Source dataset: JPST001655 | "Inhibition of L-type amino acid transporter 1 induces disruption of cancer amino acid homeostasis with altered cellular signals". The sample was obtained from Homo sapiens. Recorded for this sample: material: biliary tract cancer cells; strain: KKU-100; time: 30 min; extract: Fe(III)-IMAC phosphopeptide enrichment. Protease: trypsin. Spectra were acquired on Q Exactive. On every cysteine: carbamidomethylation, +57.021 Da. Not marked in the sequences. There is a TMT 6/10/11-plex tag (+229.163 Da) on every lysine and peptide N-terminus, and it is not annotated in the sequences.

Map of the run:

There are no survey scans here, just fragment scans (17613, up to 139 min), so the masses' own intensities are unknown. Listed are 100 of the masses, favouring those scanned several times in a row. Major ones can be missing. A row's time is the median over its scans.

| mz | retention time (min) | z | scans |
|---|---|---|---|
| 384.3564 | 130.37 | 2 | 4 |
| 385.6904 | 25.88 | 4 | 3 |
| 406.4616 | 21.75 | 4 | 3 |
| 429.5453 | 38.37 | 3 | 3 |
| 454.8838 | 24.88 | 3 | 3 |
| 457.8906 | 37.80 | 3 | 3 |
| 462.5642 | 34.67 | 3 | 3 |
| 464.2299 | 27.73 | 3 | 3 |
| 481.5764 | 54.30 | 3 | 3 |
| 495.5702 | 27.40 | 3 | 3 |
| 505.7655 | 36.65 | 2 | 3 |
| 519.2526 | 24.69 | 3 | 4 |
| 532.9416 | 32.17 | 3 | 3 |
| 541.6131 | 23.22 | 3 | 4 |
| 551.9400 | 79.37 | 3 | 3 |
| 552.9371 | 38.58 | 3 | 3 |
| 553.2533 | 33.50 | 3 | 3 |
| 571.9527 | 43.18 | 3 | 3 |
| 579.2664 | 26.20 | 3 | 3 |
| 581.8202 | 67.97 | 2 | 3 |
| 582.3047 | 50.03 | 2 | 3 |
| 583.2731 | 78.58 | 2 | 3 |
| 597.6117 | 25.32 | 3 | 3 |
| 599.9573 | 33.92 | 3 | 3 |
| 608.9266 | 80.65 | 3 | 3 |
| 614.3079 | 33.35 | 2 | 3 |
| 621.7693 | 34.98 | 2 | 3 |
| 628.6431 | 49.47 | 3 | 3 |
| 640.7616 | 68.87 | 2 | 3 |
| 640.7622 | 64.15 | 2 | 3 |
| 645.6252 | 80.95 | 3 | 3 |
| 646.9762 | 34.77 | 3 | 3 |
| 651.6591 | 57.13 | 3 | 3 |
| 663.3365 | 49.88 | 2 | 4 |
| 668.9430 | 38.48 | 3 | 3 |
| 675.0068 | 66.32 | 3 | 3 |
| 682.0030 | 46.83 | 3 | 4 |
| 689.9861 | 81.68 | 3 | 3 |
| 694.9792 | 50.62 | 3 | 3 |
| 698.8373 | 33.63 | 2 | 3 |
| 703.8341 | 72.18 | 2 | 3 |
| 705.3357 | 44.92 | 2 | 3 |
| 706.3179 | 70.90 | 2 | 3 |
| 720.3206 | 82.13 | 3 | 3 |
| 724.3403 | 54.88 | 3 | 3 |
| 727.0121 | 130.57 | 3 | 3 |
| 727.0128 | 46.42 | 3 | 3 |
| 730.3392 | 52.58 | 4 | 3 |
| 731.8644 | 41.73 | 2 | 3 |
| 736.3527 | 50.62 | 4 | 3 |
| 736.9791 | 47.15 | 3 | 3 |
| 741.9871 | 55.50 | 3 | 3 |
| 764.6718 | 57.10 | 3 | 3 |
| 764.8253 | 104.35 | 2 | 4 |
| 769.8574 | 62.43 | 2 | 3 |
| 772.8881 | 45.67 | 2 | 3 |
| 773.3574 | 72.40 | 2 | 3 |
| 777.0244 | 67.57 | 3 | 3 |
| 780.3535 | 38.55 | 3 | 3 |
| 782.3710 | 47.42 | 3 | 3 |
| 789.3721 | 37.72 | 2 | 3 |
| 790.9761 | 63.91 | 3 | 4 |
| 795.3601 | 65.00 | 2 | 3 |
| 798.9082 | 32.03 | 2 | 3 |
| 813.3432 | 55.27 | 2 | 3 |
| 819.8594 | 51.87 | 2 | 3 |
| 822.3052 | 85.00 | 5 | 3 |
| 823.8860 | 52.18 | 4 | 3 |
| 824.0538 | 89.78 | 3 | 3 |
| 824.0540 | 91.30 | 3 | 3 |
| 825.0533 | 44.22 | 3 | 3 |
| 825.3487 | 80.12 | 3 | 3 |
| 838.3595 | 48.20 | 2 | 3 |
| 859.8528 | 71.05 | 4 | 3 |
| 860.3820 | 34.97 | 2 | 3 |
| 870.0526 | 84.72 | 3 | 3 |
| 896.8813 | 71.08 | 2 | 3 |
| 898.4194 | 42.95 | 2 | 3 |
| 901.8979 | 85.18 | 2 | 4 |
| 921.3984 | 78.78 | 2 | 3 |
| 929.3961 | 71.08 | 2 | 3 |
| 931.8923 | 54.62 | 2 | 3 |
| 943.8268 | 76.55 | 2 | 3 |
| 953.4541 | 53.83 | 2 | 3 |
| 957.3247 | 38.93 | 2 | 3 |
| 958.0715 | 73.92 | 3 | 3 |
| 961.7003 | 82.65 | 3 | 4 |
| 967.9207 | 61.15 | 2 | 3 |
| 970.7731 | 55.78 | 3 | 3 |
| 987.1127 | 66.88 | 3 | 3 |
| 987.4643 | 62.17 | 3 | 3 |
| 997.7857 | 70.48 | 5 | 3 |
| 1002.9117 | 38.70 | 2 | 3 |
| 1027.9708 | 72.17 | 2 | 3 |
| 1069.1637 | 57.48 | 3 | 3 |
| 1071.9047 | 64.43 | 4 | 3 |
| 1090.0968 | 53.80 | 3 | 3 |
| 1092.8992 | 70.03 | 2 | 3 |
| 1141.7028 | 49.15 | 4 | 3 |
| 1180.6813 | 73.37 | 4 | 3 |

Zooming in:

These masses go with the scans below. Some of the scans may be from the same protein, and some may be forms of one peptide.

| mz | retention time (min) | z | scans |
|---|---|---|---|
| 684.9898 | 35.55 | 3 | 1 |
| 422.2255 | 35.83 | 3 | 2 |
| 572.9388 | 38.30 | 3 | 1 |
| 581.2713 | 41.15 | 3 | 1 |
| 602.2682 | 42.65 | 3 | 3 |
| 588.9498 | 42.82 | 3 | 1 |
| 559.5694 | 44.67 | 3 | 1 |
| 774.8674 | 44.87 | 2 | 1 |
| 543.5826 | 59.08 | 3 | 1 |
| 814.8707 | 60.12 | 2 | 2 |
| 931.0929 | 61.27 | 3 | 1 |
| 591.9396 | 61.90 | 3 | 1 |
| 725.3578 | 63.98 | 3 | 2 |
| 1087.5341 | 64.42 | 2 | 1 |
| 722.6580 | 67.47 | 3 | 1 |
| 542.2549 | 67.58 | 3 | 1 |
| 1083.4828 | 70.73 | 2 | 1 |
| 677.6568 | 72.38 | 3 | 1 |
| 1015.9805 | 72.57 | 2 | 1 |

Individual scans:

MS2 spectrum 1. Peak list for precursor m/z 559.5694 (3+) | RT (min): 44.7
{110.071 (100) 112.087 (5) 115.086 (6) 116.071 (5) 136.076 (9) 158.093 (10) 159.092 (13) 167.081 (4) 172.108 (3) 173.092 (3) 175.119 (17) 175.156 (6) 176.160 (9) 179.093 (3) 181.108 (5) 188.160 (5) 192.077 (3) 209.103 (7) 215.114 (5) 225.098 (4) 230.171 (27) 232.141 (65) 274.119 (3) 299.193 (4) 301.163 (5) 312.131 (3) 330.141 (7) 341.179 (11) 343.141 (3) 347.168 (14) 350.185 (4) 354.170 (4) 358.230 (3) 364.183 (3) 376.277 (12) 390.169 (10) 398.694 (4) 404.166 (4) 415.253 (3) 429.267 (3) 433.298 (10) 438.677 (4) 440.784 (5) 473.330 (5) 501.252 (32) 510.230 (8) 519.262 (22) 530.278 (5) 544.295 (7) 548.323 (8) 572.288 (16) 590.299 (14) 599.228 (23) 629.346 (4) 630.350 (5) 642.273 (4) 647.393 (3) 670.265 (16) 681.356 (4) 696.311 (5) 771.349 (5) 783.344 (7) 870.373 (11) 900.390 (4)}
Identified fragments:
| m/z | ion |
|---|---|
| 175.12 | y1 +R |
| 232.14 | y2 +G |
| 347.17 | y3 +N[+0.9840] |
| 510.23 | y4 +Y |
| 696.31 | y5 +W |
| 519.26 | b3 +SSD |
| 590.30 | b4 +A |
| 364.18 | b5^2+ +H |
| 158.09 | y1-NH3 |
| 215.11 | y2-NH3 |
| 330.14 | y3-NH3 |
| 501.25 | b3-H2O |
| 572.29 | b4-H2O |
| 398.69 | b6-H2O^2+ |
| 181.11 | int(AH-CO) |
| 209.10 | int(AH) |
| 225.10 | int(HS) |
| 110.07 | imm. H |
| 112.09 | imm. R-NH3 |
| 136.08 | imm. Y |
| 159.09 | imm. W |
| 230.17 | intact tag |
Peptide: SSDAHSS[+79.9663]WYN[+0.9840]GR
Confidence in the match: 0.40
Close rivals: none of these (prob. 0.60)

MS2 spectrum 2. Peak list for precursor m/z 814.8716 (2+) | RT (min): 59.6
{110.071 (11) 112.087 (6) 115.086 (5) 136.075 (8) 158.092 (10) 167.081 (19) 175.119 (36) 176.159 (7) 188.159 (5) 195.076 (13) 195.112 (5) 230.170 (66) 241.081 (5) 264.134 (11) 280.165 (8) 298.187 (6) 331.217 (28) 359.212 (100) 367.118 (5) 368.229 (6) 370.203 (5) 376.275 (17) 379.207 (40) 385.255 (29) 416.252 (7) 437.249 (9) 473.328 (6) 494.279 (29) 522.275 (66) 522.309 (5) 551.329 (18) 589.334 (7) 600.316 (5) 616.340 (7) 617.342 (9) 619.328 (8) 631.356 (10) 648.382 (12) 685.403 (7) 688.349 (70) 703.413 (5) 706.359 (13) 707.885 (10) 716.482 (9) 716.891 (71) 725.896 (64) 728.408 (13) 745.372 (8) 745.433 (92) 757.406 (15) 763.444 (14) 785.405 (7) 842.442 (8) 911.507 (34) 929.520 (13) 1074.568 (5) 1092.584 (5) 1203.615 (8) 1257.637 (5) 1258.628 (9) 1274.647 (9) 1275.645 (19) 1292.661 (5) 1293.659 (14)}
Identified fragments:
| m/z | ion |
|---|---|
| 175.12 | y1 +R |
| 385.26 | y3 +PL |
| 359.21 | b1 +E |
| 522.28 | b2 +Y |
| 619.33 | b3 +P |
| 158.09 | y1-NH3 |
| 368.23 | y3-NH3 |
| 551.33 | y5-H3PO4 |
| 648.38 | y6-H3PO4 |
| 745.43 | y7-H3PO4 |
| 688.35 | b4-H3PO4 |
| 785.41 | b5-H3PO4 |
| 331.22 | a1 |
| 494.28 | a2 |
| 195.11 | int(PP) |
| 112.09 | imm. R-NH3 |
| 136.08 | imm. Y |
| 230.17 | intact tag |
Peptide: EYPS[+79.9663]PPPS[+79.9663]PLR
Confidence in the match: 0.99
Close rivals: n/a

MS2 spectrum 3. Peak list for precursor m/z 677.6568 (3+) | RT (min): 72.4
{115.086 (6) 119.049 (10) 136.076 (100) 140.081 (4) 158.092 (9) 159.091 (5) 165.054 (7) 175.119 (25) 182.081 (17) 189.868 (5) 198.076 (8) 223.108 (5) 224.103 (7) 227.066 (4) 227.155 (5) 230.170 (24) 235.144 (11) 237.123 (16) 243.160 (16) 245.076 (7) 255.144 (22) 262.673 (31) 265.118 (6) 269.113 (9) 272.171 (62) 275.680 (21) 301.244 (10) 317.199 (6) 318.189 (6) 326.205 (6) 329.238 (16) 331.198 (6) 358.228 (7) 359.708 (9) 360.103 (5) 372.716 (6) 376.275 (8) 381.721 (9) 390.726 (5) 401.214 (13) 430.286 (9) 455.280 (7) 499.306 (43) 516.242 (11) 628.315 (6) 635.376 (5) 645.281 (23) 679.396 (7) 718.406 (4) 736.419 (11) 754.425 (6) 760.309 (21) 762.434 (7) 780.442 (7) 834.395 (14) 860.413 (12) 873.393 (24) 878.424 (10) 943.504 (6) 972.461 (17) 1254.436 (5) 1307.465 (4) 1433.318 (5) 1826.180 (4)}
Identified fragments:
| m/z | ion |
|---|---|
| 175.12 | y1 +R |
| 272.17 | y2 +P |
| 401.21 | y3 +E |
| 516.24 | y4 +D |
| 645.28 | y5 +E |
| 760.31 | y6 +D |
| 873.39 | y7 +L |
| 972.46 | y8 +V |
| 329.24 | b1 +V |
| 430.29 | b2 +T |
| 158.09 | y1-NH3 |
| 255.14 | y2-NH3 |
| 499.31 | b3-H3PO4 |
| 878.42 | b6-H2O |
| 301.24 | a1 |
| 227.07 | int(DE-H2O) |
| 237.12 | int(TY-CO) |
| 245.08 | int(DE) |
| 265.12 | int(TY) |
| 360.10 | int(DED) |
| 136.08 | imm. Y |
| 230.17 | intact tag |
Peptide: VTS[+79.9663]PTTYVLDEDEPR
Confidence in the match: 0.90
Close rivals: n/a

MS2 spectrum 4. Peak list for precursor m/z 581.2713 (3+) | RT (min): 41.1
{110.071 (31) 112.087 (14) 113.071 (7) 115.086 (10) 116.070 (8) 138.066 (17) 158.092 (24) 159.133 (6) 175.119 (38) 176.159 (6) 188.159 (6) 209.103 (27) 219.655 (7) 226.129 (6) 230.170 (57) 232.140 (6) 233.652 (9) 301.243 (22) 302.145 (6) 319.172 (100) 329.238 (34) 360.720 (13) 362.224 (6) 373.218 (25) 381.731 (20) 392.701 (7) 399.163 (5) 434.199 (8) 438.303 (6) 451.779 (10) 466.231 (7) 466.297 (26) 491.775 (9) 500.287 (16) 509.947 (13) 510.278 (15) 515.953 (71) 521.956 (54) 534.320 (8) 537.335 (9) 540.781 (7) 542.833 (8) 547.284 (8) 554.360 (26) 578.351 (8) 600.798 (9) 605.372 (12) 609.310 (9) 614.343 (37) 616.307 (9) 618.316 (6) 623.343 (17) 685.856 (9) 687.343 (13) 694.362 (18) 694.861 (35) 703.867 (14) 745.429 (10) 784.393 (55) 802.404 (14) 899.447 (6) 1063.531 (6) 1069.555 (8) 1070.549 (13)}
Identified fragments:
| m/z | ion |
|---|---|
| 175.12 | y1 +R |
| 232.14 | y2 +G |
| 319.17 | y3 +S |
| 434.20 | y4 +D |
| 547.28 | y5 +L |
| 329.24 | b1 +V |
| 466.30 | b2 +H |
| 233.65 | b2^2+ |
| 537.34 | b3 +A |
| 158.09 | y1-NH3 |
| 302.15 | y3-NH3 |
| 616.31 | y6-H3PO4 |
| 687.34 | y7-H3PO4 |
| 784.39 | y8-H3PO4 |
| 392.70 | y8-H3PO4^2+ |
| 381.73 | b5-H3PO4^2+ |
| 301.24 | a1 |
| 438.30 | a2 |
| 110.07 | imm. H |
| 112.09 | imm. R-NH3 |
| 230.17 | intact tag |
Peptide: VHAS[+79.9663]RPAS[+79.9663]LDSGR
Confidence in the match: 0.99
Close rivals: n/a

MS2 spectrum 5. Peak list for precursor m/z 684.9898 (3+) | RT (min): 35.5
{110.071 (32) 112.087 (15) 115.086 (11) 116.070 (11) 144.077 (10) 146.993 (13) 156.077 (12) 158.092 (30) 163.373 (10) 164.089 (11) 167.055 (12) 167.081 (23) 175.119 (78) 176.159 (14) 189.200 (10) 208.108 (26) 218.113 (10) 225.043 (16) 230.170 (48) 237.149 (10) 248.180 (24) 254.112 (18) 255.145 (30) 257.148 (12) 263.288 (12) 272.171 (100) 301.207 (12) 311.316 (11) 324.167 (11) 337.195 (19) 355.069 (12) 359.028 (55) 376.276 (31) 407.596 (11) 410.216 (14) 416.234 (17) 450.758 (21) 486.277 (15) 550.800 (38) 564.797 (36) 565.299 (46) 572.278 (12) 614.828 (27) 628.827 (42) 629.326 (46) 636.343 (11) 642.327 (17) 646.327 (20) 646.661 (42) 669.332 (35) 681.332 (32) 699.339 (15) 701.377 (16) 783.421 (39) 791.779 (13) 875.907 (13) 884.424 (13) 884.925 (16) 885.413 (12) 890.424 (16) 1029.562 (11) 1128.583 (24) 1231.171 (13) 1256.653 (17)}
Identified fragments:
| m/z | ion |
|---|---|
| 175.12 | y1 +R |
| 272.17 | y2 +P |
| 301.21 | b1 +A |
| 416.23 | b2 +D |
| 701.38 | b4 +RE |
| 1128.58 | b8 |
| 564.80 | b8^2+ |
| 1256.65 | b9 +Q |
| 628.83 | b9^2+ |
| 158.09 | y1-NH3 |
| 255.15 | y2-NH3 |
| 699.34 | y7-H3PO4 |
| 783.42 | b5-NH3 |
| 112.09 | imm. R-NH3 |
| 230.17 | intact tag |
| 565.30 | b8^2+ iso1 |
| 629.33 | b9^2+ iso1 |
Peptide: ADREVQAEQPSSSS[+79.9663]PR
Confidence in the match: 0.65
Close rivals: ADREVQAEQPS[+79.9663]SSSPR (prob. 0.10); ADREVQAEQPSS[+79.9663]SSPR (prob. 0.10); ADREVQAEQPSSS[+79.9663]SPR (prob. 0.05)

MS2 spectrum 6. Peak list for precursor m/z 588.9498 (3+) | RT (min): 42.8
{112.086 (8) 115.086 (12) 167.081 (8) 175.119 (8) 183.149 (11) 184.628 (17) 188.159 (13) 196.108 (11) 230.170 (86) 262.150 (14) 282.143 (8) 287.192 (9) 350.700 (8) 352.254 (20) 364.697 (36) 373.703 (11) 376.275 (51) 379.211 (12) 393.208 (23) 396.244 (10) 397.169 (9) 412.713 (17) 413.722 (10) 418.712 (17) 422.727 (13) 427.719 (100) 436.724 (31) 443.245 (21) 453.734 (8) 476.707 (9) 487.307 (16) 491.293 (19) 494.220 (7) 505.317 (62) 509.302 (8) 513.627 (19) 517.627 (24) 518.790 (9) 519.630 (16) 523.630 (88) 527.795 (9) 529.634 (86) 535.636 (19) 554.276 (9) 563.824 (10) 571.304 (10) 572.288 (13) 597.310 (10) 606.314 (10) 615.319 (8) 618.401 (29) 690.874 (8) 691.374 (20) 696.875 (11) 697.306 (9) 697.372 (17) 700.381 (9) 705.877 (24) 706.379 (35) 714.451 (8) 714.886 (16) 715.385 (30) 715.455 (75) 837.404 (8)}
Identified fragments:
| m/z | ion |
|---|---|
| 376.28 | y1 +K |
| 505.32 | y2 +E |
| 618.40 | y3 +I |
| 715.46 | y4 +P |
| 287.19 | b1 +G |
| 487.31 | y2-H2O |
| 563.82 | y8-H3PO4^2+ |
| 443.25 | b3-H3PO4 |
| 572.29 | b4-H3PO4 |
| 364.70 | b5-H3PO4^2+ |
| 393.21 | b6-H3PO4^2+ |
| 476.71 | b7-H3PO4^2+ |
| 112.09 | imm. R-NH3 |
| 230.17 | intact tag |
Peptide: GSS[+79.9663]ERGS[+79.9663]PIEK
Confidence in the match: 0.80
Close rivals: GS[+79.9663]SERGS[+79.9663]PIEK (prob. 0.15)

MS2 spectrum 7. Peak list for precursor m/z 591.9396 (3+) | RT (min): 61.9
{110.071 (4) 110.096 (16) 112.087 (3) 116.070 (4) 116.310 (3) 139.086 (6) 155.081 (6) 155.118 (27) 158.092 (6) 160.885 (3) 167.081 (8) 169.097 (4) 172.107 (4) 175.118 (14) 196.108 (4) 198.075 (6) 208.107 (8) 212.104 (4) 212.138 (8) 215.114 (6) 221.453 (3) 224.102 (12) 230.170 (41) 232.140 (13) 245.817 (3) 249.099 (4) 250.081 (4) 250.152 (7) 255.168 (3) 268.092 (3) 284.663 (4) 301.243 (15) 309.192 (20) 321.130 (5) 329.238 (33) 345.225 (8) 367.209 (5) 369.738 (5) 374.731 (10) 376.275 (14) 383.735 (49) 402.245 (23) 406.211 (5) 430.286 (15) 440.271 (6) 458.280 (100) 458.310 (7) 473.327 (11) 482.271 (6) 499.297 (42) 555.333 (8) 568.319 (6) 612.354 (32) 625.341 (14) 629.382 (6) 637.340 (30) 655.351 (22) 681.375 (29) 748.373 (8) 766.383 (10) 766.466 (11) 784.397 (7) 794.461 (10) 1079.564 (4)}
Identified fragments:
| m/z | ion |
|---|---|
| 175.12 | y1 +R |
| 232.14 | y2 +G |
| 345.23 | y3 +L |
| 402.25 | y4 +G |
| 499.30 | y5 +P |
| 250.15 | y5^2+ |
| 329.24 | b1 +V |
| 458.28 | b2 +E |
| 555.33 | b3 +P |
| 612.35 | b4 +G |
| 158.09 | y1-NH3 |
| 215.11 | y2-NH3 |
| 482.27 | y5-NH3 |
| 568.32 | y6-H3PO4 |
| 284.66 | y6-H3PO4^2+ |
| 655.35 | y7-H3PO4 |
| 784.40 | y8-H3PO4 |
| 440.27 | b2-H2O |
| 681.38 | b5-H3PO4 |
| 794.46 | b6-H3PO4 |
| 301.24 | a1 |
| 430.29 | a2 |
| 155.08 | int(PG) |
| 112.09 | imm. R-NH3 |
| 230.17 | intact tag |
Peptide: VEPGS[+79.9663]LESS[+79.9663]PGLGR
Confidence in the match: 0.95
Close rivals: n/a

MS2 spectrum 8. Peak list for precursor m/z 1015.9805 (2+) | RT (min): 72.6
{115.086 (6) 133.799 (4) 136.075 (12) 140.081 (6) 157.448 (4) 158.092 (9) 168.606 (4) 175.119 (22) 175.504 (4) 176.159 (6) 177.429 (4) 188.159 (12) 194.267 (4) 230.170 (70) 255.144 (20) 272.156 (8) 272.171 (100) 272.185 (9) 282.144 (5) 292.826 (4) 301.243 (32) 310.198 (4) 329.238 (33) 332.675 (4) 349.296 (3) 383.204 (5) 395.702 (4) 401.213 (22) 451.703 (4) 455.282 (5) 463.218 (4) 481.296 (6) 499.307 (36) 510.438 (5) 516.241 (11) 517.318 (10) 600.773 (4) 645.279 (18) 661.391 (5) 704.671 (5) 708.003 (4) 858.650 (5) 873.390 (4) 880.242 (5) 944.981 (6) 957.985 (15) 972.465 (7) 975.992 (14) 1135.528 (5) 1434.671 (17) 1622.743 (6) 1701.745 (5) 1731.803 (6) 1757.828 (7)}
The same neutral mass as scan 3, in a different charge state and at about the same time. The peaks in common include that scan's b1, y1, y2, y3, y4, y5, y7 and y8.
Identified fragments:
| m/z | ion |
|---|---|
| 175.12 | y1 +R |
| 272.17 | y2 +P |
| 401.21 | y3 +E |
| 516.24 | y4 +D |
| 645.28 | y5 +E |
| 873.39 | y7 +LD |
| 972.47 | y8 +V |
| 1135.53 | y9 +Y |
| 1434.67 | y12 +PTT |
| 329.24 | b1 +V |
| 158.09 | y1-NH3 |
| 255.14 | y2-NH3 |
| 383.20 | y3-H2O |
| 499.31 | b3-H3PO4 |
| 301.24 | a1 |
| 463.22 | int(PTTY) |
| 136.08 | imm. Y |
| 230.17 | intact tag |
Peptide: VTS[+79.9663]PTTYVLDEDEPR
Confidence in the match: 0.85
Close rivals: none of these (prob. 0.15)

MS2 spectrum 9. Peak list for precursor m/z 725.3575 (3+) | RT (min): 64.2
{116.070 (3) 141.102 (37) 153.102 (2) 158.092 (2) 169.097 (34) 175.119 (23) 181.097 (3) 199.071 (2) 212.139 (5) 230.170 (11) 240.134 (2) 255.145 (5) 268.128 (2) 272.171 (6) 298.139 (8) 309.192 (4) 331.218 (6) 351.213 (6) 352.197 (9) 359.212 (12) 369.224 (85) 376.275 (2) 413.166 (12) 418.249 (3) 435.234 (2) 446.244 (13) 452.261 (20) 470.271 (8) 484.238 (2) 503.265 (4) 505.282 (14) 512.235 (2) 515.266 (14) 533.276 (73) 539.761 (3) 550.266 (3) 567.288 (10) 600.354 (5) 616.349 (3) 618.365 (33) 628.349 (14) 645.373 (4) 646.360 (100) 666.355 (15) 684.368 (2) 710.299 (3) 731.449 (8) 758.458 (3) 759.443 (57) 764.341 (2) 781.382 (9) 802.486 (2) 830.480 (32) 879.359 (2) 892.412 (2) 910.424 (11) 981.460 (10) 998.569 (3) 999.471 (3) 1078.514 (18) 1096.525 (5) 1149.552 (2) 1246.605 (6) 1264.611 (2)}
Identified fragments:
| m/z | ion |
|---|---|
| 175.12 | y1 +R |
| 272.17 | y2 +P |
| 369.22 | y3 +P |
| 879.36 | y7 |
| 359.21 | b1 +E |
| 446.24 | b2 +S |
| 533.28 | b3 +S |
| 646.36 | b4 +I |
| 759.44 | b5 +I |
| 830.48 | b6 +A |
| 998.57 | b8 +PA |
| 158.09 | y1-NH3 |
| 255.15 | y2-NH3 |
| 351.21 | y3-H2O |
| 352.20 | y3-NH3 |
| 452.26 | y4-H3PO4 |
| 567.29 | y5-H3PO4 |
| 666.36 | y6-H3PO4 |
| 781.38 | y7-H3PO4 |
| 910.42 | y8-H3PO4 |
| 981.46 | y9-H3PO4 |
| 1078.51 | y10-H3PO4 |
| 539.76 | y10-H3PO4^2+ |
| 1149.55 | y11-H3PO4 |
| 1246.61 | y12-H3PO4 |
| 515.27 | b3-H2O |
| 628.35 | b4-H2O |
| 331.22 | a1 |
| 418.25 | a2 |
| 505.28 | a3 |
| 618.37 | a4 |
| 731.45 | a5 |
| 802.49 | a6 |
| 141.10 | int(AP-CO) |
| 169.10 | int(AP) |
| 240.13 | int(APA) |
| 298.14 | int(PAE) |
| 413.17 | int(PAED) |
| 512.24 | int(PAEDV) |
| 230.17 | intact tag |
Peptide: ESSIIAPAPAEDVDT[+79.9663]PPR
Confidence in the match: 0.99
Close rivals: n/a

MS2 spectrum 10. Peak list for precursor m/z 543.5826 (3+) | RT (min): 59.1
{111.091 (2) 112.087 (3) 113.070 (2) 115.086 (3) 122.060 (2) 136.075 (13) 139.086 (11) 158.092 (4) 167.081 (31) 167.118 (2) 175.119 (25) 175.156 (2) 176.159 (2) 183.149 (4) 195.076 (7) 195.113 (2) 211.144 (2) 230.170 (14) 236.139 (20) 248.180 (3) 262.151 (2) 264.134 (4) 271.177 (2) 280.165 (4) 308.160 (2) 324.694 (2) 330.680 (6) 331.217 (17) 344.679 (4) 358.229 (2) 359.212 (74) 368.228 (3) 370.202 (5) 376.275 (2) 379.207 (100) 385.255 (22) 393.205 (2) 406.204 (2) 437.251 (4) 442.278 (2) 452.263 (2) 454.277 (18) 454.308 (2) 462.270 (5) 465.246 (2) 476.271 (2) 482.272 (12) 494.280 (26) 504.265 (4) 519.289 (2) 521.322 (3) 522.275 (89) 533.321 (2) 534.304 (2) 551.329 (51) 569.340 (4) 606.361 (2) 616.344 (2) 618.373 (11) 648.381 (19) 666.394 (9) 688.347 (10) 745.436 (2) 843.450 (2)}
Same neutral mass as scan 2, in a different charge state. The peaks in common include that scan's b1, b2, y1 and y3.
Identified fragments:
| m/z | ion |
|---|---|
| 175.12 | y1 +R |
| 385.26 | y3 +PL |
| 359.21 | b1 +E |
| 522.28 | b2 +Y |
| 158.09 | y1-NH3 |
| 271.18 | y2-NH3 |
| 368.23 | y3-NH3 |
| 454.28 | y4-H3PO4 |
| 551.33 | y5-H3PO4 |
| 648.38 | y6-H3PO4 |
| 324.69 | y6-H3PO4^2+ |
| 745.44 | y7-H3PO4 |
| 504.27 | b2-H2O |
| 688.35 | b4-H3PO4 |
| 331.22 | a1 |
| 494.28 | a2 |
| 167.12 | int(PP-CO) |
| 183.15 | int(PL-CO) |
| 195.11 | int(PP) |
| 211.14 | int(PL) |
| 112.09 | imm. R-NH3 |
| 136.08 | imm. Y |
| 230.17 | intact tag |
Peptide: EYPS[+79.9663]PPPS[+79.9663]PLR
Confidence in the match: 0.99
Close rivals: n/a

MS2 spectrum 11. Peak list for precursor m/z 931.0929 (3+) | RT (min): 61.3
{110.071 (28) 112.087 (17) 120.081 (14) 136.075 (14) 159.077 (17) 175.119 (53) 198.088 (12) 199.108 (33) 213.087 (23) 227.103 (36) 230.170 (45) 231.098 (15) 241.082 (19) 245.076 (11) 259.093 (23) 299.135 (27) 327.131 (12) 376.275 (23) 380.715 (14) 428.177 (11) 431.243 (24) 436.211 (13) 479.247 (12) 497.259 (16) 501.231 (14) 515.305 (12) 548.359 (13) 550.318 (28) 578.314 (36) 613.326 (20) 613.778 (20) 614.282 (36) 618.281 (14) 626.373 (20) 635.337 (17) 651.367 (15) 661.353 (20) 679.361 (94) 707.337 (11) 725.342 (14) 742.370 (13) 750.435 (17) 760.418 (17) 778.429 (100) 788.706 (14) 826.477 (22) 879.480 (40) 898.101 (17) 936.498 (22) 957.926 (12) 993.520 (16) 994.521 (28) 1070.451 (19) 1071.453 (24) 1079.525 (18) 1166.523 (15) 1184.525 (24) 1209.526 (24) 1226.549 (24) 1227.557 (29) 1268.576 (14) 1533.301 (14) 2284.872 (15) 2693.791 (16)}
Identified fragments:
| m/z | ion |
|---|---|
| 175.12 | y1 +R |
| 431.24 | b3 +GSG |
| 578.31 | b4 +F |
| 679.36 | b5 +T |
| 778.43 | b6 +V |
| 879.48 | b7 +T |
| 936.50 | b8 +G |
| 993.52 | b9 +G |
| 742.37 | y9-H3PO4 |
| 436.21 | y10-H3PO4^2+ |
| 1226.55 | y13-H3PO4 |
| 613.78 | y13-H3PO4^2+ |
| 661.35 | b5-H2O |
| 760.42 | b6-H2O |
| 550.32 | a4 |
| 651.37 | a5 |
| 750.44 | a6 |
| 112.09 | imm. R-NH3 |
| 120.08 | imm. F |
| 230.17 | intact tag |
| 614.28 | y13-H3PO4^2+ iso1 |
| 994.52 | b9 iso1 |
| 1227.56 | y13-H3PO4 iso1 |
Peptide: GSGFTVTGGTEELPEEEGGGGS[+79.9663]GGRR as its M+2 isotope
Confidence in the match: 0.90
Close rivals: n/a

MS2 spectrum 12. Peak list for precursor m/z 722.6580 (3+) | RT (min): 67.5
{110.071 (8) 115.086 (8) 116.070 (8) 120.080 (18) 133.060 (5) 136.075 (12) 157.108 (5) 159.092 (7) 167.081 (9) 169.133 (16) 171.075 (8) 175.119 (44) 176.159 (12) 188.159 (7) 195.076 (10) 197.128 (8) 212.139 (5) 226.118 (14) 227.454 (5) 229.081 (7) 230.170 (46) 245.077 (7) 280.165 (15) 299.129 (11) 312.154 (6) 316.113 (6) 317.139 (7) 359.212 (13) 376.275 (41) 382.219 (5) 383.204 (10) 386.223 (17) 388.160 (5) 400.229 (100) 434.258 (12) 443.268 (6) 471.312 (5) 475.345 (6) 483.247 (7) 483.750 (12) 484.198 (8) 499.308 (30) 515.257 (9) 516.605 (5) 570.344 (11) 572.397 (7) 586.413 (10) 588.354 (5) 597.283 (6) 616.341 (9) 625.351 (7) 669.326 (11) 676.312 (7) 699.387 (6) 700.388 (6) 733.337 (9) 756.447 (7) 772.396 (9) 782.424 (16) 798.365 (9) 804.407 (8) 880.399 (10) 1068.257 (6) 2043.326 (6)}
Identified fragments:
| m/z | ion |
|---|---|
| 175.12 | y1 +R |
| 400.23 | y3 +PQ |
| 515.26 | y4 +D |
| 772.40 | y7 +GSL |
| 484.20 | b2 +SS[+79.9663] |
| 597.28 | b3 +L |
| 157.11 | y1-H2O |
| 382.22 | y3-H2O |
| 383.20 | y3-NH3 |
| 386.22 | b2-H3PO4 |
| 499.31 | b3-H3PO4 |
| 570.34 | b4-H3PO4 |
| 699.39 | b5-H3PO4 |
| 880.40 | b6-H3PO4 |
| 230.17 | intact tag |
Peptide: SS[+79.9663]LAET[+79.9663]LDSTGSLDPQR
Confidence in the match: 0.50
Close rivals: S[+79.9663]SLAET[+79.9663]LDSTGSLDPQR (prob. 0.30); SS[+79.9663]LAETLDS[+79.9663]TGSLDPQR (prob. 0.05); S[+79.9663]SLAETLDS[+79.9663]TGSLDPQR (prob. 0.05)

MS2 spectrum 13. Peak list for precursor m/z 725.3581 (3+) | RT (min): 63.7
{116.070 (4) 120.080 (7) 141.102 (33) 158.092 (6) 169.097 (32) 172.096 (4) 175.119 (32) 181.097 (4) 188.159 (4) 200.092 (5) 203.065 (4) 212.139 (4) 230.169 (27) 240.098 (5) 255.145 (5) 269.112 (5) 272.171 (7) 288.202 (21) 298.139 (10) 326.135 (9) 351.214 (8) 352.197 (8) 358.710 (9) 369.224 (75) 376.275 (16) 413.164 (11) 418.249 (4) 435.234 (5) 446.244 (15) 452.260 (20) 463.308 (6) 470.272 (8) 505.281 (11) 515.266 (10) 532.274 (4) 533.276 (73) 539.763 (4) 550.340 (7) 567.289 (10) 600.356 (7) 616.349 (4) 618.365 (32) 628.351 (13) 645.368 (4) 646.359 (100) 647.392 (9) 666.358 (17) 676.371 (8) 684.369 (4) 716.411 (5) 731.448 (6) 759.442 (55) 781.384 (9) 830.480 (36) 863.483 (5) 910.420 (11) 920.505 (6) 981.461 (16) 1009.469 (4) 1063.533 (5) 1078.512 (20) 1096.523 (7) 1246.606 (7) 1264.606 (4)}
The same precursor as scan 9. Shared peaks include scan 9's b2, b3, b4, b5, b6, y1, y2 and y3.
Identified fragments:
| m/z | ion |
|---|---|
| 175.12 | y1 +R |
| 272.17 | y2 +P |
| 369.22 | y3 +P |
| 446.24 | b2 +ES |
| 533.28 | b3 +S |
| 646.36 | b4 +I |
| 759.44 | b5 +I |
| 830.48 | b6 +A |
| 158.09 | y1-NH3 |
| 255.15 | y2-NH3 |
| 351.21 | y3-H2O |
| 352.20 | y3-NH3 |
| 452.26 | y4-H3PO4 |
| 567.29 | y5-H3PO4 |
| 666.36 | y6-H3PO4 |
| 781.38 | y7-H3PO4 |
| 910.42 | y8-H3PO4 |
| 981.46 | y9-H3PO4 |
| 1078.51 | y10-H3PO4 |
| 539.76 | y10-H3PO4^2+ |
| 1246.61 | y12-H3PO4 |
| 515.27 | b3-H2O |
| 628.35 | b4-H2O |
| 418.25 | a2 |
| 505.28 | a3 |
| 618.37 | a4 |
| 731.45 | a5 |
| 141.10 | int(AP-CO) |
| 169.10 | int(AP) |
| 298.14 | int(PAE) |
| 413.16 | int(PAED) |
| 230.17 | intact tag |
Peptide: ESSIIAPAPAEDVDT[+79.9663]PPR
Confidence in the match: 0.99
Close rivals: n/a

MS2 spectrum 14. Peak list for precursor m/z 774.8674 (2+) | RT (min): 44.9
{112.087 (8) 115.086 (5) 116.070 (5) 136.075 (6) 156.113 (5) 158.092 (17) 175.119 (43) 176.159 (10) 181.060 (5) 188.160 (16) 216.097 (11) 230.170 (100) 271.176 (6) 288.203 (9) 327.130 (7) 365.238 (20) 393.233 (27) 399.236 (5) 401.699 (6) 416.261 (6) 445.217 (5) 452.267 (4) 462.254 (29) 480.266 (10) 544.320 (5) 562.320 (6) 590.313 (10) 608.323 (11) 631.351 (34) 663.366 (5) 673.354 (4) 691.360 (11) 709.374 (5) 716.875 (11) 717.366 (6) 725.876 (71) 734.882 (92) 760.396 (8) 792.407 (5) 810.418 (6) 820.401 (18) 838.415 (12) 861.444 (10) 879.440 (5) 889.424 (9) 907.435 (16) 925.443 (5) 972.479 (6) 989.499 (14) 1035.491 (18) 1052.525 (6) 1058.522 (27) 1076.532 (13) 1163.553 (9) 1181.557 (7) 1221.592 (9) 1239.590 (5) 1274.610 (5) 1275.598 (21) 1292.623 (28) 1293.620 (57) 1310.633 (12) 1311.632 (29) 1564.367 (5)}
Identified fragments:
| m/z | ion |
|---|---|
| 175.12 | y1 +R |
| 288.20 | y2 +I |
| 416.26 | y3 +Q |
| 544.32 | y4 +Q |
| 631.35 | y5 +S |
| 760.40 | y6 +E |
| 861.44 | y7 +T |
| 989.50 | y8 +Q |
| 393.23 | b1 +Y |
| 158.09 | y1-NH3 |
| 271.18 | y2-NH3 |
| 399.24 | y3-NH3 |
| 972.48 | y8-NH3 |
| 1058.52 | y9-H3PO4 |
| 462.25 | b2-H3PO4 |
| 590.31 | b3-H3PO4 |
| 691.36 | b4-H3PO4 |
| 820.40 | b5-H3PO4 |
| 907.44 | b6-H3PO4 |
| 1035.49 | b7-H3PO4 |
| 1163.55 | b8-H3PO4 |
| 365.24 | a1 |
| 725.88 | precursor-H3PO4^2+ |
| 216.10 | int(SQ) |
| 112.09 | imm. R-NH3 |
| 136.08 | imm. Y |
| 230.17 | intact tag |
Peptide: YS[+79.9663]QTESQQIR
Confidence in the match: 0.90
Close rivals: YSQT[+79.9663]ESQQIR (prob. 0.05)

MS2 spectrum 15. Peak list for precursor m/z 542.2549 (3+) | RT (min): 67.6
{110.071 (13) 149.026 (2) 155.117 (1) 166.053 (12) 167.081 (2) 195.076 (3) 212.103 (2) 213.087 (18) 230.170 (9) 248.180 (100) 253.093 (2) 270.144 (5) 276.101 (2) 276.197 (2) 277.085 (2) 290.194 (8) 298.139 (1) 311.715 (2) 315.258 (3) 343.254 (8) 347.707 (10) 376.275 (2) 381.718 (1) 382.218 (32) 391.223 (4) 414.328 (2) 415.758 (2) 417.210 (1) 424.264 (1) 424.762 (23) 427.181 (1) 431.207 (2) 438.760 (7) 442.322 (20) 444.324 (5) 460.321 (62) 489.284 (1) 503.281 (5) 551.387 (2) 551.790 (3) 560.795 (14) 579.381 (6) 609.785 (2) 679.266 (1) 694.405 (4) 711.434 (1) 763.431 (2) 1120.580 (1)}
Identified fragments:
| m/z | ion |
|---|---|
| 166.05 | y1 +M[+15.9949] |
| 343.25 | b1 +L |
| 442.32 | b2 +V |
| 579.38 | b3 +H |
| 290.19 | b3^2+ |
| 694.41 | b4 +D |
| 347.71 | b4^2+ |
| 431.21 | b5^2+ +S[+79.9663] |
| 609.79 | b8^2+ +LED |
| 276.10 | y2-H2O |
| 277.09 | y2-NH3 |
| 763.43 | b5-H3PO4 |
| 382.22 | b5-H3PO4^2+ |
| 438.76 | b6-H3PO4^2+ |
| 503.28 | b7-H3PO4^2+ |
| 1120.58 | b8-H3PO4 |
| 560.80 | b8-H3PO4^2+ |
| 315.26 | a1 |
| 414.33 | a2 |
| 551.39 | a3 |
| 110.07 | imm. H |
| 230.17 | intact tag |
Peptide: LVHDS[+79.9663]LEDLQM[+15.9949]
Confidence in the match: 0.99
Close rivals: n/a

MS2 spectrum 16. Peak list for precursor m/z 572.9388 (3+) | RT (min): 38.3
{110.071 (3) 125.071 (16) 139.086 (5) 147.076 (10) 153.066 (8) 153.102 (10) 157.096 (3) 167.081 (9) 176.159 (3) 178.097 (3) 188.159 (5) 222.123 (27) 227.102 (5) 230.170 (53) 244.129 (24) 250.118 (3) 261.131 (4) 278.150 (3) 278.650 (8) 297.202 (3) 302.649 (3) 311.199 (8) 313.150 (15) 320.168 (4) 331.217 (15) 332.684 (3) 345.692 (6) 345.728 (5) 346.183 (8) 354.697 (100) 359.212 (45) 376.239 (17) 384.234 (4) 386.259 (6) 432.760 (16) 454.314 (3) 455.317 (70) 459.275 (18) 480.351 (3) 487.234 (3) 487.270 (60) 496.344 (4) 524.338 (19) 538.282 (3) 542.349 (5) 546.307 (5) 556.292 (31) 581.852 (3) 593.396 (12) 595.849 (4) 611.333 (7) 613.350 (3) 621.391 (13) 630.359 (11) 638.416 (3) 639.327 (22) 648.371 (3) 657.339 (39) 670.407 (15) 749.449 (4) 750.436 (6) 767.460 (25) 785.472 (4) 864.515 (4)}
Identified fragments:
| m/z | ion |
|---|---|
| 147.08 | y1 +Q |
| 244.13 | y2 +P |
| 359.21 | b1 +E |
| 487.27 | b2 +Q |
| 227.10 | y2-NH3 |
| 313.15 | y3-H3PO4 |
| 670.41 | y4-H3PO4 |
| 767.46 | y5-H3PO4 |
| 384.23 | y5-H3PO4^2+ |
| 864.52 | y6-H3PO4 |
| 432.76 | y6-H3PO4^2+ |
| 556.29 | b3-H3PO4 |
| 657.34 | b4-H3PO4 |
| 331.22 | a1 |
| 459.28 | a2 |
| 230.17 | intact tag |
Peptide: EQS[+79.9663]TPPKS[+79.9663]PQ
Confidence in the match: 0.60
Close rivals: EQST[+79.9663]PPKS[+79.9663]PQ (prob. 0.40)

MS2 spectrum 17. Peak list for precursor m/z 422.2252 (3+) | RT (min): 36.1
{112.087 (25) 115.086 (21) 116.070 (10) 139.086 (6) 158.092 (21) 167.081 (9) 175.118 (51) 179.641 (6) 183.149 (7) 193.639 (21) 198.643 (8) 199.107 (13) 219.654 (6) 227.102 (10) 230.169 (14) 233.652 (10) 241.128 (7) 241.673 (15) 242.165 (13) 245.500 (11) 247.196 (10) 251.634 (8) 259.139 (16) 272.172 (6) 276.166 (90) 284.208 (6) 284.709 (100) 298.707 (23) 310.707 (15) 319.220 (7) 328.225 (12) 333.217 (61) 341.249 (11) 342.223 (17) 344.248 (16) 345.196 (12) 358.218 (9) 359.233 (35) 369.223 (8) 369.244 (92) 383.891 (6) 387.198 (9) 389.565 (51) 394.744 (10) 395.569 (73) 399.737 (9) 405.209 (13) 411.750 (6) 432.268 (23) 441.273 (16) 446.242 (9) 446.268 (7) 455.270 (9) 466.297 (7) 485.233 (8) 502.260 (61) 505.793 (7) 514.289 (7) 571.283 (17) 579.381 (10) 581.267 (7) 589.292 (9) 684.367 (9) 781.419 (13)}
Identified fragments:
| m/z | ion |
|---|---|
| 175.12 | y1 +R |
| 276.17 | y2 +T |
| 405.21 | y3 +E |
| 502.26 | y4 +P |
| 251.63 | y4^2+ |
| 193.64 | b1^2+ +R |
| 242.17 | b2^2+ +P |
| 298.71 | b3^2+ +L |
| 158.09 | y1-NH3 |
| 259.14 | y2-NH3 |
| 387.20 | y3-H2O |
| 485.23 | y4-NH3 |
| 571.28 | y5-H3PO4 |
| 684.37 | y6-H3PO4 |
| 781.42 | y7-H3PO4 |
| 466.30 | b2-NH3 |
| 233.65 | b2-NH3^2+ |
| 579.38 | b3-NH3 |
| 333.22 | b4-H3PO4^2+ |
| 446.27 | b6-H3PO4^2+ |
| 389.57 | precursor-H3PO4^3+ |
| 199.11 | int(PE-CO) |
| 227.10 | int(PE) |
| 112.09 | imm. R-NH3 |
| 230.17 | intact tag |
Peptide: RPLS[+79.9663]PETR
Confidence in the match: 0.99
Close rivals: n/a

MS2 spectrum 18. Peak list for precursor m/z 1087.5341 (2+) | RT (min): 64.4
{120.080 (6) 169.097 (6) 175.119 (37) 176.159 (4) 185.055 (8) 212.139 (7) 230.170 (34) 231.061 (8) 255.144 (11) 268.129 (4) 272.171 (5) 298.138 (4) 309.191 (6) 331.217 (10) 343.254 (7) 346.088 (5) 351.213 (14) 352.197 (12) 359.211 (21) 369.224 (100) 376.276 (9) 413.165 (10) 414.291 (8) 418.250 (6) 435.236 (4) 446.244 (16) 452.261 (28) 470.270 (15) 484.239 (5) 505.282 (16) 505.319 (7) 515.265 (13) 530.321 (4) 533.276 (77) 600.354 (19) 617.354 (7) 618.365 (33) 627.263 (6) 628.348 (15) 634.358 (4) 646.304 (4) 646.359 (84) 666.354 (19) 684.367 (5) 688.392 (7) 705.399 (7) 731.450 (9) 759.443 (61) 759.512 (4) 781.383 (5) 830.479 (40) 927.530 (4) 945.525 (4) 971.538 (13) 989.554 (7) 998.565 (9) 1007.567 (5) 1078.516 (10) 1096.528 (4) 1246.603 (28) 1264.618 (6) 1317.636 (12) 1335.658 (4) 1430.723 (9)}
Same neutral mass as scan 13, in a different charge state. Shared peaks include that scan's b2, b3, b4, b5, b6, y1, y2 and y3.
Identified fragments:
| m/z | ion |
|---|---|
| 175.12 | y1 +R |
| 272.17 | y2 +P |
| 369.22 | y3 +P |
| 359.21 | b1 +E |
| 446.24 | b2 +S |
| 533.28 | b3 +S |
| 646.36 | b4 +I |
| 759.44 | b5 +I |
| 830.48 | b6 +A |
| 927.53 | b7 +P |
| 998.57 | b8 +A |
| 255.14 | y2-NH3 |
| 351.21 | y3-H2O |
| 352.20 | y3-NH3 |
| 452.26 | y4-H3PO4 |
| 666.35 | y6-H3PO4 |
| 781.38 | y7-H3PO4 |
| 1246.60 | y12-H3PO4 |
| 1317.64 | y13-H3PO4 |
| 1430.72 | y14-H3PO4 |
| 515.27 | b3-H2O |
| 628.35 | b4-H2O |
| 331.22 | a1 |
| 418.25 | a2 |
| 505.28 | a3 |
| 618.37 | a4 |
| 731.45 | a5 |
| 1078.52 | precursor-H2O^2+ |
| 169.10 | int(AP) |
| 298.14 | int(PAE) |
| 413.17 | int(PAED) |
| 627.26 | int(PAEDVD) |
| 230.17 | intact tag |
Peptide: ESSIIAPAPAEDVDT[+79.9663]PPR
Confidence in the match: 0.99
Close rivals: n/a

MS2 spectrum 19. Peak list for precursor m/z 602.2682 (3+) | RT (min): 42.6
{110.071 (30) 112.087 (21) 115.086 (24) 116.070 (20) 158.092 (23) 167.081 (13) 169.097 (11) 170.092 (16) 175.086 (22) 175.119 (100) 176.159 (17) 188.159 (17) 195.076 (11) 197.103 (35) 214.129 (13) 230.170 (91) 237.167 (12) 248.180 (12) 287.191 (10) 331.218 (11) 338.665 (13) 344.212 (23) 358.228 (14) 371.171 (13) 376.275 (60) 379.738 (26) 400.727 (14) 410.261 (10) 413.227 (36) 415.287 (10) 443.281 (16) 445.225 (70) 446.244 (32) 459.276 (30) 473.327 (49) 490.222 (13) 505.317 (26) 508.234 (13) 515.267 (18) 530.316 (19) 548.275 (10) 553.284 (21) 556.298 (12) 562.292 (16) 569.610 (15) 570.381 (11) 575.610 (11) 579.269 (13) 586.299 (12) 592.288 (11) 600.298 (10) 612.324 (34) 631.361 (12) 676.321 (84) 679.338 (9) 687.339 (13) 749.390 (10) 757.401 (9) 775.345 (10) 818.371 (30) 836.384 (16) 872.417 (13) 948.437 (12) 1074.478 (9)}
Identified fragments:
| m/z | ion |
|---|---|
| 175.12 | y1 +R |
| 508.23 | y3 +WM[+15.9949] |
| 579.27 | y4 +A |
| 676.32 | y5 +P |
| 338.67 | y5^2+ |
| 445.23 | y7^2+ +GR |
| 331.22 | b1 +T |
| 446.24 | b2 +D |
| 158.09 | y1-NH3 |
| 490.22 | y3-H2O |
| 612.32 | y5-CH4SO |
| 872.42 | y7-NH3 |
| 413.23 | y7-CH4SO^2+ |
| 1074.48 | y9-NH3 |
| 515.27 | b3-H3PO4 |
| 818.37 | b6-H3PO4 |
| 600.30 | b10-H3PO4^2+ |
| 569.61 | precursor-H3PO4^3+ |
| 112.09 | imm. R-NH3 |
| 230.17 | intact tag |
Peptide: TDS[+79.9663]TSDGRPAWM[+15.9949]R
Confidence in the match: 0.85
Close rivals: TDST[+79.9663]SDGRPAWM[+15.9949]R (prob. 0.10)

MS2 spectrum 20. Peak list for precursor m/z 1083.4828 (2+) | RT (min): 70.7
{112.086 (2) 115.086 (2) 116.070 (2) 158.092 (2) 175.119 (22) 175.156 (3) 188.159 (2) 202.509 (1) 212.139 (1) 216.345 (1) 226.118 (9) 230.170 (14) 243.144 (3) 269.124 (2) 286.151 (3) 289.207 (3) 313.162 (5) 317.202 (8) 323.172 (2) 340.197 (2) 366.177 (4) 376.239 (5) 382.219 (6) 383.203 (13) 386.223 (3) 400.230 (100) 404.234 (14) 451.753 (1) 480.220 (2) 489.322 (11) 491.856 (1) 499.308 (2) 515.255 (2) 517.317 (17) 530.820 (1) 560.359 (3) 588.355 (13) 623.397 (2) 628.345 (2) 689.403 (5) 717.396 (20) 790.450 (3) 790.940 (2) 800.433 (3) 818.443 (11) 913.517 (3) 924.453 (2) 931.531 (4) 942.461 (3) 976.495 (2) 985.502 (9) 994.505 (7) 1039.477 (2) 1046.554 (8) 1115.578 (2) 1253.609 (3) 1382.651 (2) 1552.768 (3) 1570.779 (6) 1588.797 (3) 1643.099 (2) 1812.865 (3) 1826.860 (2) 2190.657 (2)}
Identified fragments:
| m/z | ion |
|---|---|
| 175.12 | y1 +R |
| 400.23 | y3 +PQ |
| 515.26 | y4 +D |
| 628.35 | y5 +L |
| 317.20 | b1 +S |
| 404.23 | b2 +S |
| 517.32 | b3 +L |
| 588.36 | b4 +A |
| 717.40 | b5 +E |
| 818.44 | b6 +T |
| 931.53 | b7 +L |
| 1046.55 | b8 +D |
| 158.09 | y1-NH3 |
| 286.15 | y2-NH3 |
| 382.22 | y3-H2O |
| 383.20 | y3-NH3 |
| 386.22 | b2-H2O |
| 499.31 | b3-H2O |
| 800.43 | b6-H2O |
| 913.52 | b7-H2O |
| 1115.58 | b9-H3PO4 |
| 289.21 | a1 |
| 376.24 | a2 |
| 489.32 | a3 |
| 560.36 | a4 |
| 689.40 | a5 |
| 790.45 | a6 |
| 226.12 | int(PQ) |
| 112.09 | imm. R-NH3 |
| 230.17 | intact tag |
Peptide: SSLAETLDS[+79.9663]TGS[+79.9663]LDPQR
Confidence in the match: 0.45
Close rivals: SSLAETLDS[+79.9663]T[+79.9663]GSLDPQR (prob. 0.45); SSLAETLDST[+79.9663]GS[+79.9663]LDPQR (prob. 0.10)

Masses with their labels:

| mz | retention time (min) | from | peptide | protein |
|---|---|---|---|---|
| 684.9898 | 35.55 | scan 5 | ADREVQAEQPSSSS[+79.9663]PR (site uncertain) | RBMX2 |
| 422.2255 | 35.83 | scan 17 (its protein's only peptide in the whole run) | RPLS[+79.9663]PETR | ARHGAP23 (rests on one peptide) |
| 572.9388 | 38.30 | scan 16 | EQS[+79.9663]TPPKS[+79.9663]PQ (site uncertain) | LARP4B |
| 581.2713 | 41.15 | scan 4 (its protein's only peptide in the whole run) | VHAS[+79.9663]RPAS[+79.9663]LDSGR | CCDC88A (rests on one peptide) |
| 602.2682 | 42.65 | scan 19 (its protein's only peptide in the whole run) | TDS[+79.9663]TSDGRPAWM[+15.9949]R (site uncertain) | DYNC1H1 (rests on one peptide) |
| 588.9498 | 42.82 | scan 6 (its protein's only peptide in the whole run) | GSS[+79.9663]ERGS[+79.9663]PIEK (site uncertain) | TRPS1 (rests on one peptide) |
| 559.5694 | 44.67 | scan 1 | SSDAHSS[+79.9663]WYN[+0.9840]GR (only a guess) | RBMX2, if the peptide is right |
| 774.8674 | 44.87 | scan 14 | YS[+79.9663]QTESQQIR (site uncertain) | ATP13A3 |
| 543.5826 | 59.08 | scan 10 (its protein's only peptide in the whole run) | EYPS[+79.9663]PPPS[+79.9663]PLR | TANC2 (rests on one peptide) |
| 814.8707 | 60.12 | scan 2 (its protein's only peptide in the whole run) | EYPS[+79.9663]PPPS[+79.9663]PLR | TANC2 (rests on one peptide) |
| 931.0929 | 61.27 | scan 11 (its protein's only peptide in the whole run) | GSGFTVTGGTEELPEEEGGGGS[+79.9663]GGRR as its M+2 isotope | MED12 (rests on one peptide) |
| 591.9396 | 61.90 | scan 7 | VEPGS[+79.9663]LESS[+79.9663]PGLGR | LARP4B |
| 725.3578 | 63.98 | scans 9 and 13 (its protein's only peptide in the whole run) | ESSIIAPAPAEDVDT[+79.9663]PPR | EZH2 (rests on one peptide) |
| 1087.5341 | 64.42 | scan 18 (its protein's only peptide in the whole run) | ESSIIAPAPAEDVDT[+79.9663]PPR | EZH2 (rests on one peptide) |
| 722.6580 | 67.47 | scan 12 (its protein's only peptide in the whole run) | SS[+79.9663]LAET[+79.9663]LDSTGSLDPQR (site uncertain) | SLC23A2 (rests on one peptide) |
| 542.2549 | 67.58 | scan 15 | LVHDS[+79.9663]LEDLQM[+15.9949] | ATP13A3 |
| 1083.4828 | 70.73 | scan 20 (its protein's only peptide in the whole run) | SSLAETLDS[+79.9663]TGS[+79.9663]LDPQR (site uncertain) | SLC23A2 (rests on one peptide) |
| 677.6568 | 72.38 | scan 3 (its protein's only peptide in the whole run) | VTS[+79.9663]PTTYVLDEDEPR | AGTPBP1 (rests on one peptide) |
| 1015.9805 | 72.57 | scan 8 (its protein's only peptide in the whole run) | VTS[+79.9663]PTTYVLDEDEPR | AGTPBP1 (rests on one peptide) |

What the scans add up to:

- Scans 7 and 16: 2 peptides of La-related protein 4B (LARP4B, Q92615). These scans cover residues 480-493 and 729-738 of its 738 residues.
- Scans 14 and 15: 2 peptides of Polyamine-transporting ATPase 13A3 (ATP13A3, Q9H7F0). These scans cover residues 129-138 and 813-823 of its 1226 residues.